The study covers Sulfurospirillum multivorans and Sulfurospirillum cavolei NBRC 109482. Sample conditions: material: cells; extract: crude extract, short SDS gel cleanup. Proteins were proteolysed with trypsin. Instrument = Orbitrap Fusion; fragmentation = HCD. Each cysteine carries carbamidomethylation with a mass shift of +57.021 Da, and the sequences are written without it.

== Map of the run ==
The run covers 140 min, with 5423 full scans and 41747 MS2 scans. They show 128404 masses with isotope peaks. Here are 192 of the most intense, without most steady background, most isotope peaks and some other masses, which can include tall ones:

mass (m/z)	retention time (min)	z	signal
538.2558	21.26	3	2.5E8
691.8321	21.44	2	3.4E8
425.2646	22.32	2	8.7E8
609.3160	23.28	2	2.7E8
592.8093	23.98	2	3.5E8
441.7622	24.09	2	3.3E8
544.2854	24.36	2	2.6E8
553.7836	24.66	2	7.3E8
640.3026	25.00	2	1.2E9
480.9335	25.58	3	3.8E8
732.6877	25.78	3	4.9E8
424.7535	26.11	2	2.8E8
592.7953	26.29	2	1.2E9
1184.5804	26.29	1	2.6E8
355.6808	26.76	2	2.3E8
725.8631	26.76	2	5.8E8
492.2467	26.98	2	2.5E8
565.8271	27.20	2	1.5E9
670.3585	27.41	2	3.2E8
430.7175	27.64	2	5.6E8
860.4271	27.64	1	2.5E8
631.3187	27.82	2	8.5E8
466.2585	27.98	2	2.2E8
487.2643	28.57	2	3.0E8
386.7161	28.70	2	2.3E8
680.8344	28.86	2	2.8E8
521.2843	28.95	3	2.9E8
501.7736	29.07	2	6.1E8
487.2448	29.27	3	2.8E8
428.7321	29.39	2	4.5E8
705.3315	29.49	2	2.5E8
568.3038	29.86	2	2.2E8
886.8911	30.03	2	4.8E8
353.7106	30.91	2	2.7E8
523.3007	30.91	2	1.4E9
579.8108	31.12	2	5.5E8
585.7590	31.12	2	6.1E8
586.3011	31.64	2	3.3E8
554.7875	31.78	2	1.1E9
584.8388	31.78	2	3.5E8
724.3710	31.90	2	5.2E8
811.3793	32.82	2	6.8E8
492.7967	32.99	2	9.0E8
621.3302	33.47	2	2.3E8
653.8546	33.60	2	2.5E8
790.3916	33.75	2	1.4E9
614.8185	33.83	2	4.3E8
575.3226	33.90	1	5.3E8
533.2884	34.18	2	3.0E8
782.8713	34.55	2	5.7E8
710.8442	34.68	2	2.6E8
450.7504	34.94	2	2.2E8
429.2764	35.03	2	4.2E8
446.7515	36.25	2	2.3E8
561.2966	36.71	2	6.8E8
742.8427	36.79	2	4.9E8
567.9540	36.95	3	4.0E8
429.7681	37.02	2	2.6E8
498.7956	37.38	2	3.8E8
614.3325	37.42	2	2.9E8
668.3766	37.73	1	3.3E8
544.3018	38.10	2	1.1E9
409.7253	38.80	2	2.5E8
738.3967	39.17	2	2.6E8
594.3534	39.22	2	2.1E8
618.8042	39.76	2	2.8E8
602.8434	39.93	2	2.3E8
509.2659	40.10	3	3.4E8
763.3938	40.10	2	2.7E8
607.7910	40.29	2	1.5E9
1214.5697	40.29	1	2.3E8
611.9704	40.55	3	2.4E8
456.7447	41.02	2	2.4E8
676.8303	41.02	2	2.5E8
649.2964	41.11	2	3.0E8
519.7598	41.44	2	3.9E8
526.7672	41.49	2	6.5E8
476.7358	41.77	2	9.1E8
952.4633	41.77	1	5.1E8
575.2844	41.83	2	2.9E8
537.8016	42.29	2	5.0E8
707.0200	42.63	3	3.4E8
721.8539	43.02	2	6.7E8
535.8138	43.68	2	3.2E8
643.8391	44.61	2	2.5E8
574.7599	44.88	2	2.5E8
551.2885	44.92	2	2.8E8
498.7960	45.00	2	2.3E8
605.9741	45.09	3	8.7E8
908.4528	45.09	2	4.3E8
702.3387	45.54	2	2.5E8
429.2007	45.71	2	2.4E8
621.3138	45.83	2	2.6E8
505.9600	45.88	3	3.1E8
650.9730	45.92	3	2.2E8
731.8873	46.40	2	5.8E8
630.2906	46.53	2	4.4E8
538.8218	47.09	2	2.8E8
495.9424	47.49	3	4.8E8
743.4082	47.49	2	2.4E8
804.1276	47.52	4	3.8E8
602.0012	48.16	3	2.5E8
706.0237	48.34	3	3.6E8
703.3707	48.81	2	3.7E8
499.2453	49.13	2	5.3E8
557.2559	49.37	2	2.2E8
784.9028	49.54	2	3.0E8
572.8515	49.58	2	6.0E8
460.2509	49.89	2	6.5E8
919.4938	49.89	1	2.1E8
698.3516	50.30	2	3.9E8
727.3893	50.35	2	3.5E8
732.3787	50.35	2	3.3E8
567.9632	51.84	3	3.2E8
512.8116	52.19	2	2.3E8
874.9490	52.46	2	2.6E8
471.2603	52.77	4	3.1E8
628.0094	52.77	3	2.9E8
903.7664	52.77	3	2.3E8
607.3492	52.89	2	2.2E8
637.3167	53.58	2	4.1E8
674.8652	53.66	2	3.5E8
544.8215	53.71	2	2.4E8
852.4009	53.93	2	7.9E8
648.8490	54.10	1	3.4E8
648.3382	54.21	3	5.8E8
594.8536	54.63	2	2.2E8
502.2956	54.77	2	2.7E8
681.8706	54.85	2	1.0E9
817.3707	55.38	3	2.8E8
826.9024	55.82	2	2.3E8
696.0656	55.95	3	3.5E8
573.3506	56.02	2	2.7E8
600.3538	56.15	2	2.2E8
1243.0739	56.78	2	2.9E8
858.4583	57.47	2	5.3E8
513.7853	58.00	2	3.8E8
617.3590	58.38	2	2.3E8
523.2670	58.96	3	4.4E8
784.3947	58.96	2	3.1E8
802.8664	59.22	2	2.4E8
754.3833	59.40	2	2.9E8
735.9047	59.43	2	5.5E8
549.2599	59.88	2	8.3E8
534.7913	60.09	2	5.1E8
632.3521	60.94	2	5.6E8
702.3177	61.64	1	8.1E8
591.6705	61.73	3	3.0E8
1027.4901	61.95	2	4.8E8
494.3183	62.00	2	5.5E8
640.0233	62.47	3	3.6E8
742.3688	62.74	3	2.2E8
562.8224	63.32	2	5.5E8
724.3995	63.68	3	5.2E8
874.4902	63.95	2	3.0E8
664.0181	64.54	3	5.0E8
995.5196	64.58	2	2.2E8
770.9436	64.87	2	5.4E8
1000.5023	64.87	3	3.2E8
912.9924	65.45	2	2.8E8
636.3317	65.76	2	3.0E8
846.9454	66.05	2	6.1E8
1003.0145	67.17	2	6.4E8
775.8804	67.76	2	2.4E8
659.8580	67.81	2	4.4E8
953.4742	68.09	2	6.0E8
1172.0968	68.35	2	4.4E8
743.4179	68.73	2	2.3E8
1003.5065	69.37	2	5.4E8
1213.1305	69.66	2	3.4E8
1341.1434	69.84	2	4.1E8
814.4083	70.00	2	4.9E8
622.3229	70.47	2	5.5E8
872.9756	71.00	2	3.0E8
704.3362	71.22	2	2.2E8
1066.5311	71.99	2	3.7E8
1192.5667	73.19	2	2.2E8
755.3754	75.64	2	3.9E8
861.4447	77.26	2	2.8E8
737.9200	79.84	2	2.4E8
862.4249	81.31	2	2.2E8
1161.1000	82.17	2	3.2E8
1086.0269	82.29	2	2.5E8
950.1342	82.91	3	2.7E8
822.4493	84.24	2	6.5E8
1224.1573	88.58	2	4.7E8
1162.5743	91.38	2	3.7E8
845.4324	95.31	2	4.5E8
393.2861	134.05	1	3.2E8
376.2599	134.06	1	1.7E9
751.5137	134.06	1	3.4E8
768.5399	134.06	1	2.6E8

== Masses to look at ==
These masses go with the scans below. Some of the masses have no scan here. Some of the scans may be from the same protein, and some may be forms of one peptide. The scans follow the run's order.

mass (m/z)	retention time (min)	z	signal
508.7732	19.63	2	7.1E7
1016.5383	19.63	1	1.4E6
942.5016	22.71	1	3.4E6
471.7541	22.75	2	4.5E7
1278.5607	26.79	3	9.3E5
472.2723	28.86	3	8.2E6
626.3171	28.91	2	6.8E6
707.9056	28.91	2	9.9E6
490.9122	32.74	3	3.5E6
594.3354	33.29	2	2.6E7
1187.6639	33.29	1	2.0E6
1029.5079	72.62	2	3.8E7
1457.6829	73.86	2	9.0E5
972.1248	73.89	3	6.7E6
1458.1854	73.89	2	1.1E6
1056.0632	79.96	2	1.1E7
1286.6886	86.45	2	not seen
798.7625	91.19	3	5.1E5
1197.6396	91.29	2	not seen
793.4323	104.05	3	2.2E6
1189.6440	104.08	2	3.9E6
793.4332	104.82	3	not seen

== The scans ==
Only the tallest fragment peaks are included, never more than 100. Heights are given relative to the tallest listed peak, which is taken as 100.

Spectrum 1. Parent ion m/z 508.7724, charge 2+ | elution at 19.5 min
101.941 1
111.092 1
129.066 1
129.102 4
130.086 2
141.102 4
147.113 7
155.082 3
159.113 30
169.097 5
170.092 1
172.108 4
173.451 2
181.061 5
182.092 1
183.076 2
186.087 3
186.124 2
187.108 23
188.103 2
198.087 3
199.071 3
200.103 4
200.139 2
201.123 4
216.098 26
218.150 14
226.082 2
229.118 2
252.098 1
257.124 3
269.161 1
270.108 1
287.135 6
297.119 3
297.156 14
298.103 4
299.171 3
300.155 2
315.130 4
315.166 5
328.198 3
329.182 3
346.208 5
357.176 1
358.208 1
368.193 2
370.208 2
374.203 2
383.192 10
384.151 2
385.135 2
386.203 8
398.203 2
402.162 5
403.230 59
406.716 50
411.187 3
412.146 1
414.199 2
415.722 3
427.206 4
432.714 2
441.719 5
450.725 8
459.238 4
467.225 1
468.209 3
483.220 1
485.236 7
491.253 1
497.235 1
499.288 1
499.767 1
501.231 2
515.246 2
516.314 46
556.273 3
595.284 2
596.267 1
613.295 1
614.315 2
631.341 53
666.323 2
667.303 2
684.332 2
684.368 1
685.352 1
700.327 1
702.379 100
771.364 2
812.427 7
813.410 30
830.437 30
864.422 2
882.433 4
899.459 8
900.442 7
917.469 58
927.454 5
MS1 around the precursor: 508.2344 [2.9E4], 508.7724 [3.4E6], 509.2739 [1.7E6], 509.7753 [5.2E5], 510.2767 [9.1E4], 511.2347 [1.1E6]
Hits:
- VSQADIGQAK - high
Protein: 2-oxoglutarate oxidoreductase, alpha subunit (oorA, A0AA86ALL3)
Assignments: [(702.379, "y7"), (403.230, "y4"), (917.469, "y9"), (631.341, "y6"), (406.716, "y8-H2O²⁺"), (516.314, "y5"), (830.437, "y8"), (159.113, "a2"), (813.410, "y8-NH3"), (216.098, "int(SQ)"), (187.108, "b2"), (218.150, "y2"), (297.156, "b3-H2O"), (899.459, "y9-H2O"), (450.725, "y9-NH3²⁺"), (386.203, "b4"), (900.442, "y9-NH3"), (147.113, "y1"), (812.427, "y8-H2O"), (287.135, "int(SQA)"), (315.166, "b3"), (346.208, "y3"), (169.097, "b2-H2O"), (402.162, "int(SQAD)"), (315.130, "int(QAD)"), (129.102, "y1-H2O"), (200.103, "int(QA)"), (459.238, "y9²⁺"), (201.123, "y2-NH3"), (172.108, "int(QA-CO)"), (415.722, "y8²⁺"), (329.182, "y3-NH3"), (299.171, "int(IGQ)"), (328.198, "y3-H2O"), (198.087, "int(SQ-H2O)"), (257.124, "int(GQA)"), (186.087, "int(GQ)"), (414.199, "int(DIGQ)"), (229.118, "int(DI)"), (130.086, "y1-NH3"), (200.139, "y2-H2O"), (501.231, "b5"), (614.315, "b6"), (368.193, "b4-H2O"), (370.208, "int(IGQA)"), (300.155, "int(ADI)"), (188.103, "int(SQ-CO)"), (483.220, "b5-H2O"), (499.767, "precursor-H2O²⁺"), (684.368, "y7-H2O"), (685.352, "y7-NH3"), (499.288, "y5-NH3"), (357.176, "int(ADIG)"), (358.208, "a4")]

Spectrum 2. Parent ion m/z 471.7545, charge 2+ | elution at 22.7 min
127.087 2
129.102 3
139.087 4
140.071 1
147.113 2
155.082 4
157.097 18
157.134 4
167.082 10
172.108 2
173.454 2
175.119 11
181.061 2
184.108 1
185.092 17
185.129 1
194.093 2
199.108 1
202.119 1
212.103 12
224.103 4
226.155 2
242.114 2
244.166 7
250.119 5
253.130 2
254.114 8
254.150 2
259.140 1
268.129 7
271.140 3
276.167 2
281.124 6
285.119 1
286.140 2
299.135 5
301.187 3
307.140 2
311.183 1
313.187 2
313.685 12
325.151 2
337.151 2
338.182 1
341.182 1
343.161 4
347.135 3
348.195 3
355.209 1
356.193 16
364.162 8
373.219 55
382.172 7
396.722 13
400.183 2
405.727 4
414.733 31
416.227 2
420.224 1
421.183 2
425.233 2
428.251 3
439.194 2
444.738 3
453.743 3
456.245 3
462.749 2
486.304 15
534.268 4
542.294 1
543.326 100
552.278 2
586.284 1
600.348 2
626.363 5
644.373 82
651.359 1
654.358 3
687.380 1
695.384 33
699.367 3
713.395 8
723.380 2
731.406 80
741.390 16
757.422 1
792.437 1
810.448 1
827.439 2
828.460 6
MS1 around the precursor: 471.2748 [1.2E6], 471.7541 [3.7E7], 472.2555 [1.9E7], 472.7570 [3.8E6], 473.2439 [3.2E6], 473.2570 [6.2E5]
Hits:
- GGPSTGLPTR - high
Protein: 2-oxoglutarate oxidoreductase, alpha subunit (oorA, A0AA86ALL3)
Assignments: [(543.326, "y5"), (644.373, "y6"), (731.406, "y7"), (373.219, "y3"), (414.733, "y8²⁺"), (157.097, "int(PS-CO)"), (185.092, "int(PS)"), (356.193, "y3-NH3"), (486.304, "y4"), (212.103, "b3"), (313.685, "y6-H2O²⁺"), (175.119, "y1"), (167.082, "int(PS-H2O)"), (713.395, "y7-H2O"), (382.172, "b5-H2O"), (268.129, "int(PST-H2O)"), (828.460, "y8"), (281.124, "b4-H2O"), (626.363, "y6-H2O"), (299.135, "b4"), (405.727, "y8-H2O²⁺"), (224.103, "int(GPS-H2O)"), (343.161, "int(GPST)"), (155.082, "int(GP)"), (456.245, "int(PSTGL)"), (271.140, "a4"), (242.114, "int(GPS)"), (276.167, "y2"), (552.278, "b7-H2O"), (194.093, "b3-H2O"), (400.183, "b5"), (462.749, "precursor-H2O²⁺"), (127.087, "int(GP-CO)"), (286.140, "int(PST)"), (439.194, "b6-H2O"), (199.108, "int(PT)"), (810.448, "y8-H2O"), (259.140, "y2-NH3"), (184.108, "a3"), (355.209, "y3-H2O")]

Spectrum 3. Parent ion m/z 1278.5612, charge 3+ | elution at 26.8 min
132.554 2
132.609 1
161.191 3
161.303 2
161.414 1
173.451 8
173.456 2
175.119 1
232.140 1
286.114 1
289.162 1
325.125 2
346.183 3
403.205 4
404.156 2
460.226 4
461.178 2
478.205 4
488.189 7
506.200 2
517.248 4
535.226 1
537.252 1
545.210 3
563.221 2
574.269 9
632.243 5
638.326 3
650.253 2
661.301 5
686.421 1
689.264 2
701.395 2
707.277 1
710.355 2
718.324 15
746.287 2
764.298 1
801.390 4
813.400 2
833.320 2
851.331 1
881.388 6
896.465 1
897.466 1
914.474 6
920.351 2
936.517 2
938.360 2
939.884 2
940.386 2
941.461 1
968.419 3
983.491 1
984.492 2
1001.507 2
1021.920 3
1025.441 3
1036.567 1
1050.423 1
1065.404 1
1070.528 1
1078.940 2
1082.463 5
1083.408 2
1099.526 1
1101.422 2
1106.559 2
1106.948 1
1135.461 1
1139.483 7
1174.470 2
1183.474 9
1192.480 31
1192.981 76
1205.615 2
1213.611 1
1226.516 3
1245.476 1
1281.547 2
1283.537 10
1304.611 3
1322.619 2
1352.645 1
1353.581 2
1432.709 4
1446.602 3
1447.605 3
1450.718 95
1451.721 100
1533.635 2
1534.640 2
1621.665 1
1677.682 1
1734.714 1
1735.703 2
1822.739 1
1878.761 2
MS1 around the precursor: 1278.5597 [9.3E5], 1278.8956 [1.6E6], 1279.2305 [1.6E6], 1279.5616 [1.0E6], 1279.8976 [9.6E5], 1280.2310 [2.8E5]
Hits: no peptide assigned

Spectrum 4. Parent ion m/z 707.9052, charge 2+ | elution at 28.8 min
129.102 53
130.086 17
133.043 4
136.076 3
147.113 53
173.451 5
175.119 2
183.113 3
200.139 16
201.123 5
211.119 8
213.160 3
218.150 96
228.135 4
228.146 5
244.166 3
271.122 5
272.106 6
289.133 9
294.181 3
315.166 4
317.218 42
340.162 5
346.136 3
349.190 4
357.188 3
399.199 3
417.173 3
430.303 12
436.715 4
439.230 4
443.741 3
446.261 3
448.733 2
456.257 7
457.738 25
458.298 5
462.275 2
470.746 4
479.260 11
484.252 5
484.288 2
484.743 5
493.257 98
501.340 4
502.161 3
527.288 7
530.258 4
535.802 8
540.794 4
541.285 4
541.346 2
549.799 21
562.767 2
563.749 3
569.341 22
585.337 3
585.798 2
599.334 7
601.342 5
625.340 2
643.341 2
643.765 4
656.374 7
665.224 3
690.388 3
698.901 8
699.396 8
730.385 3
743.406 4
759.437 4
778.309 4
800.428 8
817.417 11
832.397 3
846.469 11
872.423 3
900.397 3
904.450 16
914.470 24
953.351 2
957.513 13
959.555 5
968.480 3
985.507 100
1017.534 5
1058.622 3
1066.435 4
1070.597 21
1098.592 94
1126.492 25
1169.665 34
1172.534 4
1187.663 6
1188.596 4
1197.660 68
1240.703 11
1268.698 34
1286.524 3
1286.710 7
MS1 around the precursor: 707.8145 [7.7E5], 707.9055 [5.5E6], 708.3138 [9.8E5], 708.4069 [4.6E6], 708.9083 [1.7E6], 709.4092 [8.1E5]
Hits:
- AREVISSGNALVAK - high
Protein: 2-oxoglutarate oxidoreductase, alpha subunit (oorA, A0AA86ALL3)
Assignments: [(985.507, "b10"), (493.257, "b10²⁺"), (218.150, "y2"), (1098.592, "b11"), (1197.660, "b12"), (147.113, "y1"), (129.102, "y1-H2O"), (317.218, "y3"), (1268.698, "b13"), (1169.665, "a12"), (457.738, "b9²⁺"), (914.470, "b9"), (569.341, "b5"), (1070.597, "a11"), (549.799, "b11²⁺"), (130.086, "y1-NH3"), (200.139, "y2-H2O"), (957.513, "a10"), (430.303, "y4"), (846.469, "y9"), (1240.703, "a13"), (699.396, "precursor-NH3²⁺"), (211.119, "b2-NH3"), (698.901, "precursor-H2O²⁺"), (800.428, "b8"), (656.374, "b6"), (599.334, "b12²⁺"), (456.257, "b4"), (1187.663, "y12"), (201.123, "y2-NH3"), (340.162, "b3-NH3"), (484.252, "b10-H2O²⁺"), (228.146, "b2"), (484.743, "b10-NH3²⁺"), (959.555, "y10"), (743.406, "b7"), (541.285, "b11-NH3²⁺"), (759.437, "y8"), (540.794, "b11-H2O²⁺"), (501.340, "y5"), (439.230, "b4-NH3"), (357.188, "b3"), (1058.622, "y11"), (213.160, "int(VI)"), (346.136, "int(SSGN)"), (968.480, "b10-NH3"), (541.346, "a5"), (448.733, "b9-H2O²⁺")]

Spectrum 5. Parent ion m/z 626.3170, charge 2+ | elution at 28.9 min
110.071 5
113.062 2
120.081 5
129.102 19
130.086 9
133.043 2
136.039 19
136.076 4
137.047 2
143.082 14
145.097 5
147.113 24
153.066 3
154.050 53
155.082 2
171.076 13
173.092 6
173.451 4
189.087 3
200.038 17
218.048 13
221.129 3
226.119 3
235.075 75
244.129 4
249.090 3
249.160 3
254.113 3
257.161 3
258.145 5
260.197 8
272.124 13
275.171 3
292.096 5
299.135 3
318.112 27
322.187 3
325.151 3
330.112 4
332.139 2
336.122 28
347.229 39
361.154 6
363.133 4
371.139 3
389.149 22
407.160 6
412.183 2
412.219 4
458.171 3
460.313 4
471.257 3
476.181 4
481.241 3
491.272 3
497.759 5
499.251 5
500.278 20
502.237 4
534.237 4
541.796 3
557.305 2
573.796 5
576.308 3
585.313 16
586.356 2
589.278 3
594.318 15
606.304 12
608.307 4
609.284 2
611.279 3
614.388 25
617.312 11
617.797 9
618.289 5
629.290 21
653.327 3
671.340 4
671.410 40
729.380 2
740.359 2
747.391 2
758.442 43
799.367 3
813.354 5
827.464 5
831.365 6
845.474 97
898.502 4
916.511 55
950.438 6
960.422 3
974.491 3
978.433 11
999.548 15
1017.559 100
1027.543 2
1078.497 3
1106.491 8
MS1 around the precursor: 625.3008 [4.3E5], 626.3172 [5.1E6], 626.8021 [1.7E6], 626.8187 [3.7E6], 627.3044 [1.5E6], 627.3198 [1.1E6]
Hits:
- SM(ox)TASSGPGISLK - high
Protein: 2-oxoglutarate oxidoreductase, alpha subunit (oorA, A0AA86ALL3)
Assignments: [(1017.559, "y11"), (845.474, "y9"), (235.075, "b2"), (916.511, "y10"), (758.442, "y8"), (671.410, "y7"), (347.229, "y3"), (336.122, "b3"), (318.112, "b3-H2O"), (614.388, "y6"), (147.113, "y1"), (389.149, "b4-H2O"), (500.278, "y11-H2O²⁺"), (129.102, "y1-H2O"), (594.318, "precursor-CH4SO²⁺"), (999.548, "y11-H2O"), (272.124, "b3-CH4SO"), (171.076, "b2-CH4SO"), (617.312, "precursor-H2O²⁺"), (130.086, "y1-NH3"), (617.797, "precursor-NH3²⁺"), (260.197, "y2"), (173.092, "int(TA)"), (407.160, "b4"), (573.796, "y12-H2O²⁺"), (258.145, "int(GIS)"), (827.464, "y9-H2O"), (145.097, "int(TA-CO)"), (476.181, "b5-H2O"), (898.502, "y10-H2O"), (460.313, "y4"), (249.090, "int(M(ox)T)"), (299.135, "int(SGPG)"), (155.082, "int(GP)")]

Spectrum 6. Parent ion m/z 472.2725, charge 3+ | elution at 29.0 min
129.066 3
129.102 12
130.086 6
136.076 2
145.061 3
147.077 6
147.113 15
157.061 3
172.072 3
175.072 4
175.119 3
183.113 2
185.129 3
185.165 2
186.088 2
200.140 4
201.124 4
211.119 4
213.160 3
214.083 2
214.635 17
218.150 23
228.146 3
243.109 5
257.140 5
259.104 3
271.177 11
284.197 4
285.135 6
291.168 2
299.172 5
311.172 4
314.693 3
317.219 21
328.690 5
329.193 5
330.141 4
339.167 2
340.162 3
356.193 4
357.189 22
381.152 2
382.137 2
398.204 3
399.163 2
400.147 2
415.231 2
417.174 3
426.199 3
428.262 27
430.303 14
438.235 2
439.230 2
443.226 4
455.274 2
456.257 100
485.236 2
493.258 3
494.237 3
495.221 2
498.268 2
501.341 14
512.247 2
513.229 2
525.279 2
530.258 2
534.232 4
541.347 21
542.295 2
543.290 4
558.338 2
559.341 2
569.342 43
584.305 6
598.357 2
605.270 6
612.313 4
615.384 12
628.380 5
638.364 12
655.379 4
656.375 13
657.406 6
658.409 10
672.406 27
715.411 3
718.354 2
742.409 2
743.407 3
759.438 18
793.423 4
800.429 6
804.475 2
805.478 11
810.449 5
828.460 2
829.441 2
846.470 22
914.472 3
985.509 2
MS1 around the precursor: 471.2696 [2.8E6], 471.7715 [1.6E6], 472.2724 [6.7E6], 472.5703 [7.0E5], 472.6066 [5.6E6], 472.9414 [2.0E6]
The same neutral mass as scan 4, at another charge and at about the same time. The peaks in common include that scan's b10²⁺, y1, y2, y3, y4, y5, y8 and y9.
Hits:
- AREVISSGNALVAK - high
Protein: 2-oxoglutarate oxidoreductase, alpha subunit (oorA, A0AA86ALL3)
Assignments: [(456.257, "b4"), (569.342, "b5"), (428.262, "a4"), (672.406, "y7"), (218.150, "y2"), (357.189, "b3"), (846.470, "y9"), (541.347, "a5"), (317.219, "y3"), (759.438, "y8"), (147.113, "y1"), (430.303, "y4"), (501.341, "y5"), (656.375, "b6"), (615.384, "y6"), (638.364, "b6-H2O"), (129.102, "y1-H2O"), (130.086, "y1-NH3"), (147.077, "int(SS-CO)"), (800.429, "b8"), (243.109, "int(GNA)"), (329.193, "a3"), (299.172, "int(NAL)"), (328.690, "b6²⁺"), (628.380, "a6"), (175.072, "int(SS)"), (330.141, "int(SGNA)"), (356.193, "int(GNAL)"), (211.119, "b2-NH3"), (200.140, "y2-H2O"), (201.124, "y2-NH3"), (284.197, "int(ALV)"), (655.379, "y7-NH3"), (228.146, "b2"), (743.407, "b7"), (172.072, "int(GN)"), (914.472, "b9"), (157.061, "int(SS-H2O)"), (259.104, "int(SGN)"), (340.162, "b3-NH3"), (493.258, "b10²⁺"), (145.061, "int(SG)"), (213.160, "int(VI)"), (715.411, "a7"), (185.129, "int(AL)"), (985.509, "b10"), (828.460, "y9-H2O"), (829.441, "y9-NH3"), (185.165, "int(VI-CO)"), (742.409, "y8-NH3"), (186.088, "int(NA)"), (598.357, "y6-NH3"), (439.230, "b4-NH3")]

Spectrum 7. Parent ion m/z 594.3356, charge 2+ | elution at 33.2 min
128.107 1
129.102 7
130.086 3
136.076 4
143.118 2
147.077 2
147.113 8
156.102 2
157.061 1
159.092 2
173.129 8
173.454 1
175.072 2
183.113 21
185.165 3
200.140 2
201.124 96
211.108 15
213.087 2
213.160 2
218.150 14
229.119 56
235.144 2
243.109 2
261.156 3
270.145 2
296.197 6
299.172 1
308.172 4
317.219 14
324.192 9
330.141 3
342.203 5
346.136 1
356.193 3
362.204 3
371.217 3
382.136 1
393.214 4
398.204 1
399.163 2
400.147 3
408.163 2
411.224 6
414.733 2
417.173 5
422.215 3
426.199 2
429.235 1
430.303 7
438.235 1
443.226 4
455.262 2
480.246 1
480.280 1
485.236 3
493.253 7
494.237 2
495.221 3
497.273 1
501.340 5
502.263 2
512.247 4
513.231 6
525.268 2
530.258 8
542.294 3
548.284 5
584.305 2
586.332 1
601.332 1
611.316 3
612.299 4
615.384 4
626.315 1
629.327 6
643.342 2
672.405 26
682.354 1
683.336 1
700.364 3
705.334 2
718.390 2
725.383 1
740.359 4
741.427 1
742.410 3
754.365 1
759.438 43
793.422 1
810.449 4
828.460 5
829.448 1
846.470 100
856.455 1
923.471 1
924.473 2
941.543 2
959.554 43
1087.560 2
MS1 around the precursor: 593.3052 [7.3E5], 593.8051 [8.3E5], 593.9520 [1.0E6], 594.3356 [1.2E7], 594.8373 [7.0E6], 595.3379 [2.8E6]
Against scan 6, this peptide measures about 227.14 Da lighter. Shared peaks include that scan's y2, y3, y4, y5, y6, y7, y8 and y9. Moved by the same mass: that scan's b4 to 229.119 (b2 here), b5 to 342.203 (b3 here), b6 to 429.235 (b4 here).
Hits:
- EVISSGNALVAK - high
Protein: 2-oxoglutarate oxidoreductase, alpha subunit (oorA, A0AA86ALL3)
Assignments: [(846.470, "y9"), (201.124, "a2"), (229.119, "b2"), (959.554, "y10"), (759.438, "y8"), (672.405, "y7"), (211.108, "b2-H2O"), (317.219, "y3"), (218.150, "y2"), (324.192, "b3-H2O"), (147.113, "y1"), (129.102, "y1-H2O"), (430.303, "y4"), (411.224, "b4-H2O"), (828.460, "y9-H2O"), (342.203, "b3"), (501.340, "y5"), (615.384, "y6"), (740.359, "b8-H2O"), (185.165, "int(VI-CO)"), (130.086, "y1-NH3"), (356.193, "int(GNAL)"), (330.141, "int(SGNA)"), (742.410, "y8-NH3"), (371.217, "y8-H2O²⁺"), (175.072, "int(SS)"), (200.140, "y2-H2O"), (243.109, "int(GNA)"), (213.160, "int(VI)"), (941.543, "y10-H2O"), (414.733, "y9-H2O²⁺"), (147.077, "int(SS-CO)"), (741.427, "y8-H2O"), (829.448, "y9-NH3"), (157.061, "int(SS-H2O)"), (429.235, "b4"), (299.172, "int(NAL)"), (346.136, "int(SSGN)"), (480.280, "y10²⁺")]

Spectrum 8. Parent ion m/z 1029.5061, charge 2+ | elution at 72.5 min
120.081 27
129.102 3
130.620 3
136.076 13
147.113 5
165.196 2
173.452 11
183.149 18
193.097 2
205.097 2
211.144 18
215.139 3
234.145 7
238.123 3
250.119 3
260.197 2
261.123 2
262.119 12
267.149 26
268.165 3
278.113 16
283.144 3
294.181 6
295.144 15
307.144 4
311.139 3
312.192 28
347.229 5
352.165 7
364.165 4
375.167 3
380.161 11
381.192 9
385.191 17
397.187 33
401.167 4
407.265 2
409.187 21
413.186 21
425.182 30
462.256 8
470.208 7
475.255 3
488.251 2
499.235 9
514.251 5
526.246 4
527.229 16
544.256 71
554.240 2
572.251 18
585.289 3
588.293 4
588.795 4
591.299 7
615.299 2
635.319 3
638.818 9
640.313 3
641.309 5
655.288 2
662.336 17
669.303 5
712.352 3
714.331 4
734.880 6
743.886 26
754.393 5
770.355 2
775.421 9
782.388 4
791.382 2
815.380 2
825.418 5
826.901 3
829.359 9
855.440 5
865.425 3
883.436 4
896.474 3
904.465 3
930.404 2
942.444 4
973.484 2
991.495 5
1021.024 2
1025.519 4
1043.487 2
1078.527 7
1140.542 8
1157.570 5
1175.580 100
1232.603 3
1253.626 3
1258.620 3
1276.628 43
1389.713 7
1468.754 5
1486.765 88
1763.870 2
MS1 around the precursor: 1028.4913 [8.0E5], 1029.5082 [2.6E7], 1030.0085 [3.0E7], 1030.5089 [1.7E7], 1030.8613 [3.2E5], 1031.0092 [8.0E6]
Hits:
- FFGGYPITPSSEIAEDLSK - high
Protein: 2-oxoglutarate oxidoreductase, alpha subunit (oorA, A0AA86ALL3)
Assignments: [(1175.580, "y11"), (1486.765, "y14"), (544.256, "a5"), (1276.628, "y12"), (425.182, "int(FGGY)"), (312.192, "int(PIT)"), (120.081, "Imm-F"), (267.149, "a2"), (743.886, "y14²⁺"), (409.187, "b4"), (183.149, "int(PI-CO)"), (572.251, "b5"), (211.144, "int(PI)"), (662.336, "y6"), (278.113, "int(GGY)"), (295.144, "b2"), (136.076, "Imm-Y"), (262.119, "int(FGG)"), (638.818, "y12²⁺"), (381.192, "a4"), (775.421, "y7"), (462.256, "y4"), (1389.713, "y13"), (591.299, "y5"), (352.165, "b3"), (1078.527, "y10"), (234.145, "y2"), (734.880, "y14-H2O²⁺"), (294.181, "int(PIT-H2O)"), (754.393, "a7"), (991.495, "y9"), (1468.754, "y14-H2O"), (147.113, "y1"), (855.440, "a8"), (347.229, "y3"), (669.303, "b6"), (825.418, "y15²⁺"), (514.251, "int(PSSEI)"), (1157.570, "y11-H2O"), (641.309, "a6"), (883.436, "b8"), (782.388, "b7"), (401.167, "int(PSSE)"), (588.795, "y11²⁺+i"), (588.293, "y11²⁺"), (904.465, "y8"), (865.425, "b8-H2O"), (129.102, "y1-H2O"), (215.139, "int(IT)"), (585.289, "int(PSSEIA)"), (375.167, "int(GGYP)"), (1258.620, "y12-H2O"), (475.255, "int(YPIT)"), (205.097, "int(FG)"), (554.240, "b5-H2O"), (261.123, "int(YP)"), (1763.870, "y17"), (973.484, "y9-H2O")]

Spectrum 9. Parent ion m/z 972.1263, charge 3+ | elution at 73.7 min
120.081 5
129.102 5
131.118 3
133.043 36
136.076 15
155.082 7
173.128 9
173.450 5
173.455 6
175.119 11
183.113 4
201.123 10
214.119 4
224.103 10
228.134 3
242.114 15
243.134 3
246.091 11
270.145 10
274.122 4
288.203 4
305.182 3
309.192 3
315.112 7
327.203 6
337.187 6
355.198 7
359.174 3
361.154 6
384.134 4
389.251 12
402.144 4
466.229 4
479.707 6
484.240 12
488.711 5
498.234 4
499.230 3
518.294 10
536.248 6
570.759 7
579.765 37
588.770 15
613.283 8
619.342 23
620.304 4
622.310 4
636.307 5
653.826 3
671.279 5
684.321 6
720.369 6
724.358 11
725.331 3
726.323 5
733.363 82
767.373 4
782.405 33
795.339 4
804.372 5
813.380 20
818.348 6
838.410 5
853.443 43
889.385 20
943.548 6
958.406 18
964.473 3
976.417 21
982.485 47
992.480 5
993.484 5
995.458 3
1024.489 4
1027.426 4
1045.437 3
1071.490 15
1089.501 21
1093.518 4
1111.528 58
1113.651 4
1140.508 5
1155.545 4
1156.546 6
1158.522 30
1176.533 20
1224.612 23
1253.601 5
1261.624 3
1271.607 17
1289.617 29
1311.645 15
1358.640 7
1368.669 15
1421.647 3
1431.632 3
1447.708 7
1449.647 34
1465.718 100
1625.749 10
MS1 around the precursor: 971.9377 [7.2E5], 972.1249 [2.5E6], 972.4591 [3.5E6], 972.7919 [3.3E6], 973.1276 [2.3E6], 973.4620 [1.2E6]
Hits:
- YPTHGDFASISLCPGSLEEAYTETIR - high
Protein: 2-oxoglutarate oxidoreductase, alpha subunit (oorA, A0AA86ALL3)
Assignments: [(1465.718, "y13"), (733.363, "y13²⁺"), (1111.528, "y9"), (982.485, "y8"), (853.443, "y7"), (579.765, "b11-H2O²⁺"), (133.043, "Imm-C(cam)"), (1449.647, "b13"), (782.405, "y6"), (1158.522, "b11-H2O"), (1289.617, "b12"), (619.342, "y5"), (1224.612, "y10"), (1089.501, "b10"), (976.417, "b9"), (1176.533, "b11"), (813.380, "y14²⁺"), (889.385, "b8"), (958.406, "b9-H2O"), (1271.607, "b12-H2O"), (136.076, "Imm-Y"), (1311.645, "y11"), (1368.669, "y12"), (588.770, "b11²⁺"), (1071.490, "b10-H2O"), (242.114, "int(PGS)"), (389.251, "y3"), (484.240, "int(PGSLE)"), (175.119, "y1"), (724.358, "y13-H2O²⁺"), (201.123, "int(SI)"), (518.294, "y4"), (224.103, "int(PGS-H2O)"), (1625.749, "y14"), (173.128, "int(SI-CO)"), (613.283, "int(PGSLEE)"), (315.112, "int(CPG)"), (155.082, "int(PG)"), (355.198, "int(PGSL)"), (1447.708, "y13-H2O"), (536.248, "b10-H2O²⁺"), (818.348, "b7"), (479.707, "b9-H2O²⁺"), (361.154, "int(SLC)"), (120.081, "Imm-F"), (804.372, "y14-H2O²⁺"), (488.711, "b9²⁺"), (636.307, "b12-H2O²⁺"), (671.279, "b6"), (288.203, "y2"), (1093.518, "y9-H2O"), (402.144, "int(CPGS)"), (274.122, "int(LC)"), (183.113, "int(SI-H2O)"), (1261.624, "a12"), (964.473, "y8-H2O"), (243.134, "int(LE)"), (1421.647, "a13"), (725.331, "b13²⁺"), (499.230, "b4"), (1431.632, "b13-H2O")]

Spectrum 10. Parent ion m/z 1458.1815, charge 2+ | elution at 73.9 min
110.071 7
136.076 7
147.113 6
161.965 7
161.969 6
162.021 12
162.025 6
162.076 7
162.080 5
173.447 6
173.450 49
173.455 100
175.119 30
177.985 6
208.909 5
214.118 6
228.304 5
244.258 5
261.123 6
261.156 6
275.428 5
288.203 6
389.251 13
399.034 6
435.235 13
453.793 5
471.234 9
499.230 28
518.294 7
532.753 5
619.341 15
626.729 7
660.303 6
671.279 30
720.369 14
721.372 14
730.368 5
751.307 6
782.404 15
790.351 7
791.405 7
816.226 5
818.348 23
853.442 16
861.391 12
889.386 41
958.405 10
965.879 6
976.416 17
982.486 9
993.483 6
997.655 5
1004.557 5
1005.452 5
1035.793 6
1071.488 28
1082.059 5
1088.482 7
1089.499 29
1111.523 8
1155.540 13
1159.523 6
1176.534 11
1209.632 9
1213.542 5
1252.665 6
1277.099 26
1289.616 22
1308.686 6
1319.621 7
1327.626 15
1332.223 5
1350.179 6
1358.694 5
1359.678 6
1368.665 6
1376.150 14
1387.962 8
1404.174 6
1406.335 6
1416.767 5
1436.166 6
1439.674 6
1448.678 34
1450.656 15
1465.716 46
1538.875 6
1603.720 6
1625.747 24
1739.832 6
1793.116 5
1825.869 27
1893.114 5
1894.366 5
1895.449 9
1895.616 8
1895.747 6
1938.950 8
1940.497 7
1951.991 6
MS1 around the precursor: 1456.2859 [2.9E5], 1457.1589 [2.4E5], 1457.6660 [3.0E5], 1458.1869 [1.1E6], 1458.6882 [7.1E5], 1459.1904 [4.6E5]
Hits:
- YPTHGDFASISLCPGSLEEAYTETIR via the M+1 peak - high
Protein: 2-oxoglutarate oxidoreductase, alpha subunit (oorA, A0AA86ALL3)
Assignments: [(1465.716, "y13"), (889.386, "b8"), (1448.678, "precursor-H2O²⁺"), (671.279, "b6"), (175.119, "y1"), (1089.499, "b10"), (1071.488, "b10-H2O"), (499.230, "b4"), (1825.869, "y16"), (1277.099, "y23²⁺"), (1625.747, "y14"), (818.348, "b7"), (1289.616, "b12"), (976.416, "b9"), (853.442, "y7"), (619.341, "y5"), (782.404, "y6"), (1327.626, "y24²⁺"), (1376.150, "y25²⁺"), (389.251, "y3"), (861.391, "a8"), (1176.534, "b11"), (958.405, "b9-H2O"), (471.234, "a4"), (982.486, "y8"), (1111.523, "y9"), (1938.950, "y17"), (518.294, "y4"), (110.071, "Imm-H"), (136.076, "Imm-Y"), (790.351, "a7"), (1368.665, "y12"), (1603.720, "b15"), (288.203, "y2"), (261.123, "b2")]

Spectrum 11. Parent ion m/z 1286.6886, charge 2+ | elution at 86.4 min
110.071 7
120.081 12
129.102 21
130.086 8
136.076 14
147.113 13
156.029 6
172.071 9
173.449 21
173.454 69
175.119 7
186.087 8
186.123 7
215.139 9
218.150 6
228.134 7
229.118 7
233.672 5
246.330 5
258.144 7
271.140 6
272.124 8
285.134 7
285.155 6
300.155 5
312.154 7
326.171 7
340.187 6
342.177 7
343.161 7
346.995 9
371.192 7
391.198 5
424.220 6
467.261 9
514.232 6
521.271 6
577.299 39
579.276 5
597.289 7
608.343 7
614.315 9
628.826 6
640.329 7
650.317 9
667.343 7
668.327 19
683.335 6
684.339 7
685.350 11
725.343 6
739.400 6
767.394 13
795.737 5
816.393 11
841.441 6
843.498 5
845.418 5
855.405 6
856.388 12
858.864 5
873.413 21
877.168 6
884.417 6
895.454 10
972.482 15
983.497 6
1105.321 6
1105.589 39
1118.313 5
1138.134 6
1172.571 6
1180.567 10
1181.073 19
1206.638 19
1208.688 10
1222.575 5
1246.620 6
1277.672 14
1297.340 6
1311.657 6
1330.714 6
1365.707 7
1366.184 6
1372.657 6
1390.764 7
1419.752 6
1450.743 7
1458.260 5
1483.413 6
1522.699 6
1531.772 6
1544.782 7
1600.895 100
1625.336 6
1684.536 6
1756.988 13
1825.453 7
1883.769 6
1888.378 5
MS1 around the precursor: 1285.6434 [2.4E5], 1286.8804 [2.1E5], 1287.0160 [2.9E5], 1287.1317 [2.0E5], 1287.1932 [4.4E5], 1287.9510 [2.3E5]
Hits:
- ANVESLAMGVPLLATPIGATQDYIK - high
Protein: Glycosyltransferase (SMUL_2492, A0AA86E3E5)
Assignments: [(1600.895, "y15"), (1105.589, "y10"), (129.102, "y1-H2O"), (873.413, "b9"), (668.327, "b7-NH3"), (1206.638, "y11"), (972.482, "b10"), (1277.672, "y12"), (136.076, "Imm-Y"), (147.113, "y1"), (1756.988, "y17"), (767.394, "y6"), (856.388, "b9-NH3"), (685.350, "b7"), (816.393, "b8"), (895.454, "y8"), (614.315, "b6"), (186.087, "b2"), (130.086, "y1-NH3"), (597.289, "b6-NH3"), (1390.764, "y13"), (667.343, "b7-H2O"), (343.161, "int(NVE)"), (855.405, "b9-H2O"), (285.155, "b3"), (845.418, "a9")]

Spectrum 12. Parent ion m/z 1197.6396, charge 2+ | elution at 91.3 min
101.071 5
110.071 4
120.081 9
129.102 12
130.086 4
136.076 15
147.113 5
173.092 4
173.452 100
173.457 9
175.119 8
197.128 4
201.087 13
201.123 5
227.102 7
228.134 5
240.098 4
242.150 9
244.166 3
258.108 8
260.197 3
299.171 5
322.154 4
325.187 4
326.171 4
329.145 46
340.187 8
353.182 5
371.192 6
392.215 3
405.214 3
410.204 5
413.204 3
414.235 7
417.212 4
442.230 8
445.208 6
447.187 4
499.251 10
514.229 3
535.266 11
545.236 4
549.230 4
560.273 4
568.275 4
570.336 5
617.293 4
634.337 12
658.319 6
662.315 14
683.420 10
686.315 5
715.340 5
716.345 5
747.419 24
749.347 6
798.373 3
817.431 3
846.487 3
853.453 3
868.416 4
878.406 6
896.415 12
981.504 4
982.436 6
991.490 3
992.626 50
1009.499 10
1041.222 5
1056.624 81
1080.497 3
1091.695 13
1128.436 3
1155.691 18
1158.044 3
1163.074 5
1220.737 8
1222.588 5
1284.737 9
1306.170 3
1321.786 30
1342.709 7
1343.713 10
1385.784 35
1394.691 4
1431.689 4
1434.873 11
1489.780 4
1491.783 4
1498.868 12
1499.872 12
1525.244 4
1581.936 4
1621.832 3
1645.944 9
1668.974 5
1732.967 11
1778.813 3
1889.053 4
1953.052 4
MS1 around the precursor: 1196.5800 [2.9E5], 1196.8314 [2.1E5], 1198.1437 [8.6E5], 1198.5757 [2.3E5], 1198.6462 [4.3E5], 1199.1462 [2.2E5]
Hits:
- AEQIGYSFITEVPLVIVNVM(ox)R - high
Protein: 2-oxoglutarate oxidoreductase, alpha subunit (oorA, A0AA86ALL3)
Assignments: [(1056.624, "y9"), (992.626, "y9-CH4SO"), (329.145, "b3"), (1385.784, "y12"), (1321.786, "y12-CH4SO"), (747.419, "y6"), (1155.691, "y10"), (136.076, "Imm-Y"), (662.315, "b6"), (201.087, "b2"), (1091.695, "y10-CH4SO"), (634.337, "y5"), (1499.872, "y13+i"), (1498.868, "y13"), (896.415, "b8"), (1434.873, "y13-CH4SO"), (1732.967, "y15"), (535.266, "y4"), (499.251, "b5"), (1009.499, "b9"), (683.420, "y6-CH4SO"), (1645.944, "y14"), (1284.737, "y11"), (120.081, "Imm-F"), (242.150, "int(QI)"), (258.108, "int(EQ)"), (442.230, "b4"), (175.119, "y1"), (1220.737, "y11-CH4SO"), (414.235, "a4"), (749.347, "b7"), (371.192, "int(EQI)"), (878.406, "b8-H2O"), (353.182, "int(EQI-H2O)"), (1668.974, "y15-CH4SO"), (570.336, "y5-CH4SO"), (101.071, "Imm-Q"), (299.171, "int(QIG)"), (1953.052, "y17"), (1889.053, "y17-CH4SO"), (322.154, "y2"), (1581.936, "y14-CH4SO"), (981.504, "a9"), (197.128, "int(VP)"), (173.092, "a2"), (868.416, "a8"), (240.098, "int(EQ-H2O)"), (326.171, "int(EVP)"), (846.487, "y7"), (991.490, "b9-H2O")]

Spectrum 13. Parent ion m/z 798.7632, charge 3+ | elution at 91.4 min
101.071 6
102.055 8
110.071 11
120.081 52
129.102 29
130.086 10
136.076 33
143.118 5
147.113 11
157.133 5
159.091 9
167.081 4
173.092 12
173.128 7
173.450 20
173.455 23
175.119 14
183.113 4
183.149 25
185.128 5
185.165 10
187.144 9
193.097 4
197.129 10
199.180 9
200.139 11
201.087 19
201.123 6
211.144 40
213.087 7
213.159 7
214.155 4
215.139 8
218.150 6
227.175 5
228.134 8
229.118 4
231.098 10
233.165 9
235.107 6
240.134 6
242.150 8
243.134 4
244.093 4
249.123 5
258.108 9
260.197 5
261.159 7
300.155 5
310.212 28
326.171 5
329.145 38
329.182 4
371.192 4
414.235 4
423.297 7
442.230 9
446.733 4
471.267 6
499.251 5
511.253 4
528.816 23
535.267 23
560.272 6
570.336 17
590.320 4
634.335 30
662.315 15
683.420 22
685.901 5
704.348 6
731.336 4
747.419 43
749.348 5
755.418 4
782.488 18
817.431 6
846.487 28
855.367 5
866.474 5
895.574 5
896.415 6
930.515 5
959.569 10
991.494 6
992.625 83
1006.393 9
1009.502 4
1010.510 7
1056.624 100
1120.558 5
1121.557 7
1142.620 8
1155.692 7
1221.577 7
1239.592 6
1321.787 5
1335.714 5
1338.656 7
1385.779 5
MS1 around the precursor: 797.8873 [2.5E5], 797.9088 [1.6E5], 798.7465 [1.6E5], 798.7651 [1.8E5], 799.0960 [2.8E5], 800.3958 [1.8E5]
The same neutral mass as scan 12, in a different charge state and at about the same time. The peaks in common include scan 12's y1, y4, y5, y6, y7, y9, y10 and y12.
Hits:
- AEQIGYSFITEVPLVIVNVM(ox)R - high
Protein: 2-oxoglutarate oxidoreductase, alpha subunit (oorA, A0AA86ALL3)
Assignments: [(1056.624, "y9"), (992.625, "y9-CH4SO"), (120.081, "Imm-F"), (747.419, "y6"), (211.144, "int(PL)"), (329.145, "b3"), (136.076, "Imm-Y"), (634.335, "y5"), (846.487, "y7"), (310.212, "int(VPL)"), (183.149, "int(PL-CO)"), (535.267, "y4"), (528.816, "y9²⁺"), (683.420, "y6-CH4SO"), (201.087, "b2"), (782.488, "y7-CH4SO"), (570.336, "y5-CH4SO"), (662.315, "b6"), (175.119, "y1"), (173.092, "a2"), (185.165, "int(LV-CO)"), (197.129, "int(VP)"), (231.098, "int(TE)"), (959.569, "y8"), (442.230, "b4"), (258.108, "int(EQ)"), (187.144, "int(IT-CO)"), (233.165, "int(FI-CO)"), (242.150, "int(QI)"), (215.139, "int(IT)"), (102.055, "Imm-E"), (423.297, "int(PLVI)"), (1338.656, "b12"), (1155.692, "y10"), (1221.577, "b11-H2O"), (213.087, "int(TE-H2O)"), (261.159, "int(FI)"), (213.159, "int(LV)"), (1239.592, "b11"), (471.267, "y4-CH4SO"), (235.107, "int(SF)"), (101.071, "Imm-Q"), (896.415, "b8"), (201.123, "int(EV-CO)"), (991.494, "b9-H2O"), (1321.787, "y12-CH4SO"), (326.171, "int(EVP)"), (749.348, "b7"), (1385.779, "y12"), (895.574, "y8-CH4SO"), (499.251, "b5"), (1009.502, "b9"), (371.192, "int(EQI)"), (229.118, "int(EV)"), (511.253, "int(YSFI)"), (414.235, "a4"), (214.155, "int(QI-CO)"), (731.336, "b7-H2O")]

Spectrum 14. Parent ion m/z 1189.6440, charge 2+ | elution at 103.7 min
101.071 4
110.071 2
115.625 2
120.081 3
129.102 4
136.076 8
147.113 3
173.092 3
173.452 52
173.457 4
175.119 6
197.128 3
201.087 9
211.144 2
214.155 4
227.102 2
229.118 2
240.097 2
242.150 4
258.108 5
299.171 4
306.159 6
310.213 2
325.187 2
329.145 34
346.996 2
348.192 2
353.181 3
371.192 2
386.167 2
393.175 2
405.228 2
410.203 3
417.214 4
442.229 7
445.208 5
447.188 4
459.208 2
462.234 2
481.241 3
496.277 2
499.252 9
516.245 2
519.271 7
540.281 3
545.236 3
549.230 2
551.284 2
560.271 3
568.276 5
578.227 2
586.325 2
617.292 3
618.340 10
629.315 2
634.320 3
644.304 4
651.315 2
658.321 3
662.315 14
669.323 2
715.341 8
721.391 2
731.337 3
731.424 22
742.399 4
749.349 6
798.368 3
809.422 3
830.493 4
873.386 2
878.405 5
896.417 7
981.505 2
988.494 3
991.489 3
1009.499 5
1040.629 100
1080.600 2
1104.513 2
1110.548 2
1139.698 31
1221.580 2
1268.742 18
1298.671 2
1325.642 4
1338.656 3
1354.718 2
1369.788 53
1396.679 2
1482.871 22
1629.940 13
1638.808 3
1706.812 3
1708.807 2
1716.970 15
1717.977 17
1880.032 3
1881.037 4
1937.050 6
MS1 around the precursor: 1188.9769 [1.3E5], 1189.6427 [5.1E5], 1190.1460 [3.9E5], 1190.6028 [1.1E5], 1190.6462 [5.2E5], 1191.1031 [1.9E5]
Relative to scan 12, the neutral mass is about 15.99 Da lighter. The peaks in common include scan 12's b3, b4, b5, b6, b7, b8, b9 and y1. Moved by the same mass: scan 12's y2 to 306.159, y4 to 519.271, y5 to 618.340, y6 to 731.424, y7 to 830.493.
Hits:
- AEQIGYSFITEVPLVIVNVMR - high
Protein: 2-oxoglutarate oxidoreductase, alpha subunit (oorA, A0AA86ALL3)
Assignments: [(1040.629, "y9"), (1369.788, "y12"), (329.145, "b3"), (1139.698, "y10"), (1482.871, "y13"), (731.424, "y6"), (1268.742, "y11"), (1717.977, "y15+i"), (1716.970, "y15"), (662.315, "b6"), (1629.940, "y14"), (618.340, "y5"), (499.252, "b5"), (201.087, "b2"), (136.076, "Imm-Y"), (519.271, "y4"), (442.229, "b4"), (896.417, "b8"), (1937.050, "y17"), (749.349, "b7"), (175.119, "y1"), (306.159, "y2"), (1009.499, "b9"), (258.108, "int(EQ)"), (878.405, "b8-H2O"), (242.150, "int(QI)"), (299.171, "int(QIG)"), (101.071, "Imm-Q"), (830.493, "y7"), (644.304, "b6-H2O"), (1881.037, "y16+i"), (214.155, "int(QI-CO)"), (991.489, "b9-H2O"), (173.092, "a2"), (120.081, "Imm-F"), (731.337, "b7-H2O"), (634.320, "a6"), (353.181, "int(EQI-H2O)"), (1338.656, "b12"), (1880.032, "y16"), (197.128, "int(VP)"), (481.241, "b5-H2O"), (1221.580, "b11-H2O"), (240.097, "int(EQ-H2O)"), (405.228, "y3"), (348.192, "int(SFI)"), (310.213, "int(VPL)"), (211.144, "int(PL)"), (981.505, "a9"), (1110.548, "b10"), (229.118, "int(EV)"), (1080.600, "y19-H2O²⁺"), (371.192, "int(EQI)"), (462.234, "int(QIGY)")]

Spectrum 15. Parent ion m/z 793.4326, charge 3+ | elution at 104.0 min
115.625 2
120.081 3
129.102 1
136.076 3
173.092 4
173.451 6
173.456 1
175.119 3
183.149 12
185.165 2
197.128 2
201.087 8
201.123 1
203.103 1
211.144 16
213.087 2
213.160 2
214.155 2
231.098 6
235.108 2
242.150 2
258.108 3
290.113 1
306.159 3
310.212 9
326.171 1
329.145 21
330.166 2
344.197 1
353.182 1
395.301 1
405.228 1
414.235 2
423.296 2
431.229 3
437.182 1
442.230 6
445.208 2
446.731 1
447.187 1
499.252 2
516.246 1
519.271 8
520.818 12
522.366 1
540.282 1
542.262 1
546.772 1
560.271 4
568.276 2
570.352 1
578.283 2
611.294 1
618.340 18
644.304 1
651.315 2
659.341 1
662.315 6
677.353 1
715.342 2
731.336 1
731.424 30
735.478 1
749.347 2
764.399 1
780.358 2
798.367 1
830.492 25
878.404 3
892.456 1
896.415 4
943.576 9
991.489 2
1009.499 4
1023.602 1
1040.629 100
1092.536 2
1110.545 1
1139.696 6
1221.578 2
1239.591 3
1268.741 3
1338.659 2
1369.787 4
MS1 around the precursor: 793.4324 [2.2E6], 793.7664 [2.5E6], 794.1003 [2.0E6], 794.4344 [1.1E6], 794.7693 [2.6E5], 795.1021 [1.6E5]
Same neutral mass as scan 14, at another charge and at about the same time. The peaks in common include scan 14's y4, y5, y6, y7, y9, y10, y11 and y12.
Hits:
- AEQIGYSFITEVPLVIVNVMR - high
Protein: 2-oxoglutarate oxidoreductase, alpha subunit (oorA, A0AA86ALL3)
Assignments: [(1040.629, "y9"), (731.424, "y6"), (830.492, "y7"), (329.145, "b3"), (618.340, "y5"), (211.144, "int(PL)"), (183.149, "int(PL-CO)"), (520.818, "y9²⁺"), (943.576, "y8"), (310.212, "int(VPL)"), (519.271, "y4"), (201.087, "b2"), (662.315, "b6"), (1139.696, "y10"), (231.098, "int(TE)"), (442.230, "b4"), (173.092, "a2"), (1009.499, "b9"), (896.415, "b8"), (1369.787, "y12"), (175.119, "y1"), (120.081, "Imm-F"), (878.404, "b8-H2O"), (136.076, "Imm-Y"), (1239.591, "b11"), (1268.741, "y11"), (306.159, "y2"), (258.108, "int(EQ)"), (423.296, "int(PLVI)"), (749.347, "b7"), (499.252, "b5"), (1221.578, "b11-H2O"), (1092.536, "b10-H2O"), (414.235, "a4"), (330.166, "int(TEV)"), (213.160, "int(LV)"), (213.087, "int(TE-H2O)"), (185.165, "int(LV-CO)"), (1338.659, "b12"), (991.489, "b9-H2O"), (197.128, "int(VP)"), (235.108, "int(SF)"), (242.150, "int(QI)"), (214.155, "int(QI-CO)"), (326.171, "int(EVP)"), (1023.602, "y9-NH3"), (203.103, "int(TE-CO)"), (1110.545, "b10"), (522.366, "int(PLVIV)"), (405.228, "y3"), (644.304, "b6-H2O"), (570.352, "y10²⁺"), (731.336, "b7-H2O")]

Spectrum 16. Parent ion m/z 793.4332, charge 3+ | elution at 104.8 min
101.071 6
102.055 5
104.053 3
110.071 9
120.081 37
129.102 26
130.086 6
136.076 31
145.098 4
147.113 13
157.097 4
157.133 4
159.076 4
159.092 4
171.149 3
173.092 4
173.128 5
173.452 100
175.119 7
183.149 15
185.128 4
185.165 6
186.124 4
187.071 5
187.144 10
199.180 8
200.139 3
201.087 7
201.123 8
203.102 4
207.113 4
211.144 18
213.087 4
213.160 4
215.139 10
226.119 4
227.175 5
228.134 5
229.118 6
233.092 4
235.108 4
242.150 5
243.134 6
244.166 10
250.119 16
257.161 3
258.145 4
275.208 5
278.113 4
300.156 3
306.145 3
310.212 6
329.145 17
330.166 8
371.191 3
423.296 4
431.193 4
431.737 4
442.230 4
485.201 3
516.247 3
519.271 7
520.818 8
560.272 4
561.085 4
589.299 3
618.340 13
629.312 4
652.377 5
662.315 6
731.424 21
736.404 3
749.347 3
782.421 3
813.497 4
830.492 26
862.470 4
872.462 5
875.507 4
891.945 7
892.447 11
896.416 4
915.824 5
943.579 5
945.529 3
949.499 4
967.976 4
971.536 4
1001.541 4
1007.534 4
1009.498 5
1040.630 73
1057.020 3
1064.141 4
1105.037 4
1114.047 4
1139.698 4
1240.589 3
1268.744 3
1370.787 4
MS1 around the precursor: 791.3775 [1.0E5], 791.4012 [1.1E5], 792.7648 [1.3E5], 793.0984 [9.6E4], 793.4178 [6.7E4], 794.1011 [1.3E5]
Same precursor as scan 15. Recurring here: that scan's y5, y6, y7, y8, y9, y9²⁺, y10 and y11.
Hits:
- AEQIGYSFITEVPLVIVNVMR - high
Protein: 2-oxoglutarate oxidoreductase, alpha subunit (oorA, A0AA86ALL3)
Assignments: [(1040.630, "y9"), (120.081, "Imm-F"), (136.076, "Imm-Y"), (830.492, "y7"), (731.424, "y6"), (329.145, "b3"), (618.340, "y5"), (520.818, "y9²⁺"), (330.166, "int(TEV)"), (175.119, "y1"), (519.271, "y4"), (201.087, "b2"), (310.212, "int(VPL)"), (662.315, "b6"), (101.071, "Imm-Q"), (943.579, "y8"), (1009.498, "b9"), (102.055, "Imm-E"), (1139.698, "y10"), (442.230, "b4"), (173.092, "a2"), (896.416, "b8"), (423.296, "int(PLVI)"), (104.053, "Imm-M"), (1268.744, "y11"), (371.191, "int(EQI)"), (749.347, "b7")]

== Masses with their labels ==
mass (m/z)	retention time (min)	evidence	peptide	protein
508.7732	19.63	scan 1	VSQADIGQAK	oorA
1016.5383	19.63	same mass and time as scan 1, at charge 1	VSQADIGQAK	oorA
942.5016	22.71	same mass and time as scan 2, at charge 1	GGPSTGLPTR	oorA
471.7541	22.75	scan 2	GGPSTGLPTR	oorA
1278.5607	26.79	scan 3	not assigned	-
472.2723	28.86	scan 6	AREVISSGNALVAK	oorA
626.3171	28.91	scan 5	SM(ox)TASSGPGISLK	oorA
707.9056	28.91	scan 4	AREVISSGNALVAK	oorA
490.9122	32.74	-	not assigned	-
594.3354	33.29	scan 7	EVISSGNALVAK	oorA
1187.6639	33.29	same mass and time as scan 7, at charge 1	EVISSGNALVAK	oorA
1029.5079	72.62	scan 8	FFGGYPITPSSEIAEDLSK	oorA
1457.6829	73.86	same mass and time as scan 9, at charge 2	YPTHGDFASISLCPGSLEEAYTETIR	oorA
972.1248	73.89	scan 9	YPTHGDFASISLCPGSLEEAYTETIR	oorA
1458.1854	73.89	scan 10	YPTHGDFASISLCPGSLEEAYTETIR via the M+1 peak	oorA
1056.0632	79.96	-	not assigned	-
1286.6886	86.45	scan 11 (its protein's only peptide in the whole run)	ANVESLAMGVPLLATPIGATQDYIK	Glycosyltransferase (A0AA86E3E5) (rests on one peptide)
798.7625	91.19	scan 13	AEQIGYSFITEVPLVIVNVM(ox)R	oorA
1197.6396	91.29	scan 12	AEQIGYSFITEVPLVIVNVM(ox)R	oorA
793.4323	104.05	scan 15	AEQIGYSFITEVPLVIVNVMR	oorA
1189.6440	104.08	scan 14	AEQIGYSFITEVPLVIVNVMR	oorA
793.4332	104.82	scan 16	AEQIGYSFITEVPLVIVNVMR	oorA

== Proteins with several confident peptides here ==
- Scans 1, 2, 4, 5, 6, 7, 8, 9, 10, 12, 13, 14, 15 and 16: 8 peptides of 2-oxoglutarate oxidoreductase, alpha subunit (oorA, A0AA86ALL3). These scans cover residues 2-15, 24-42 and 74-153 of its 377 residues.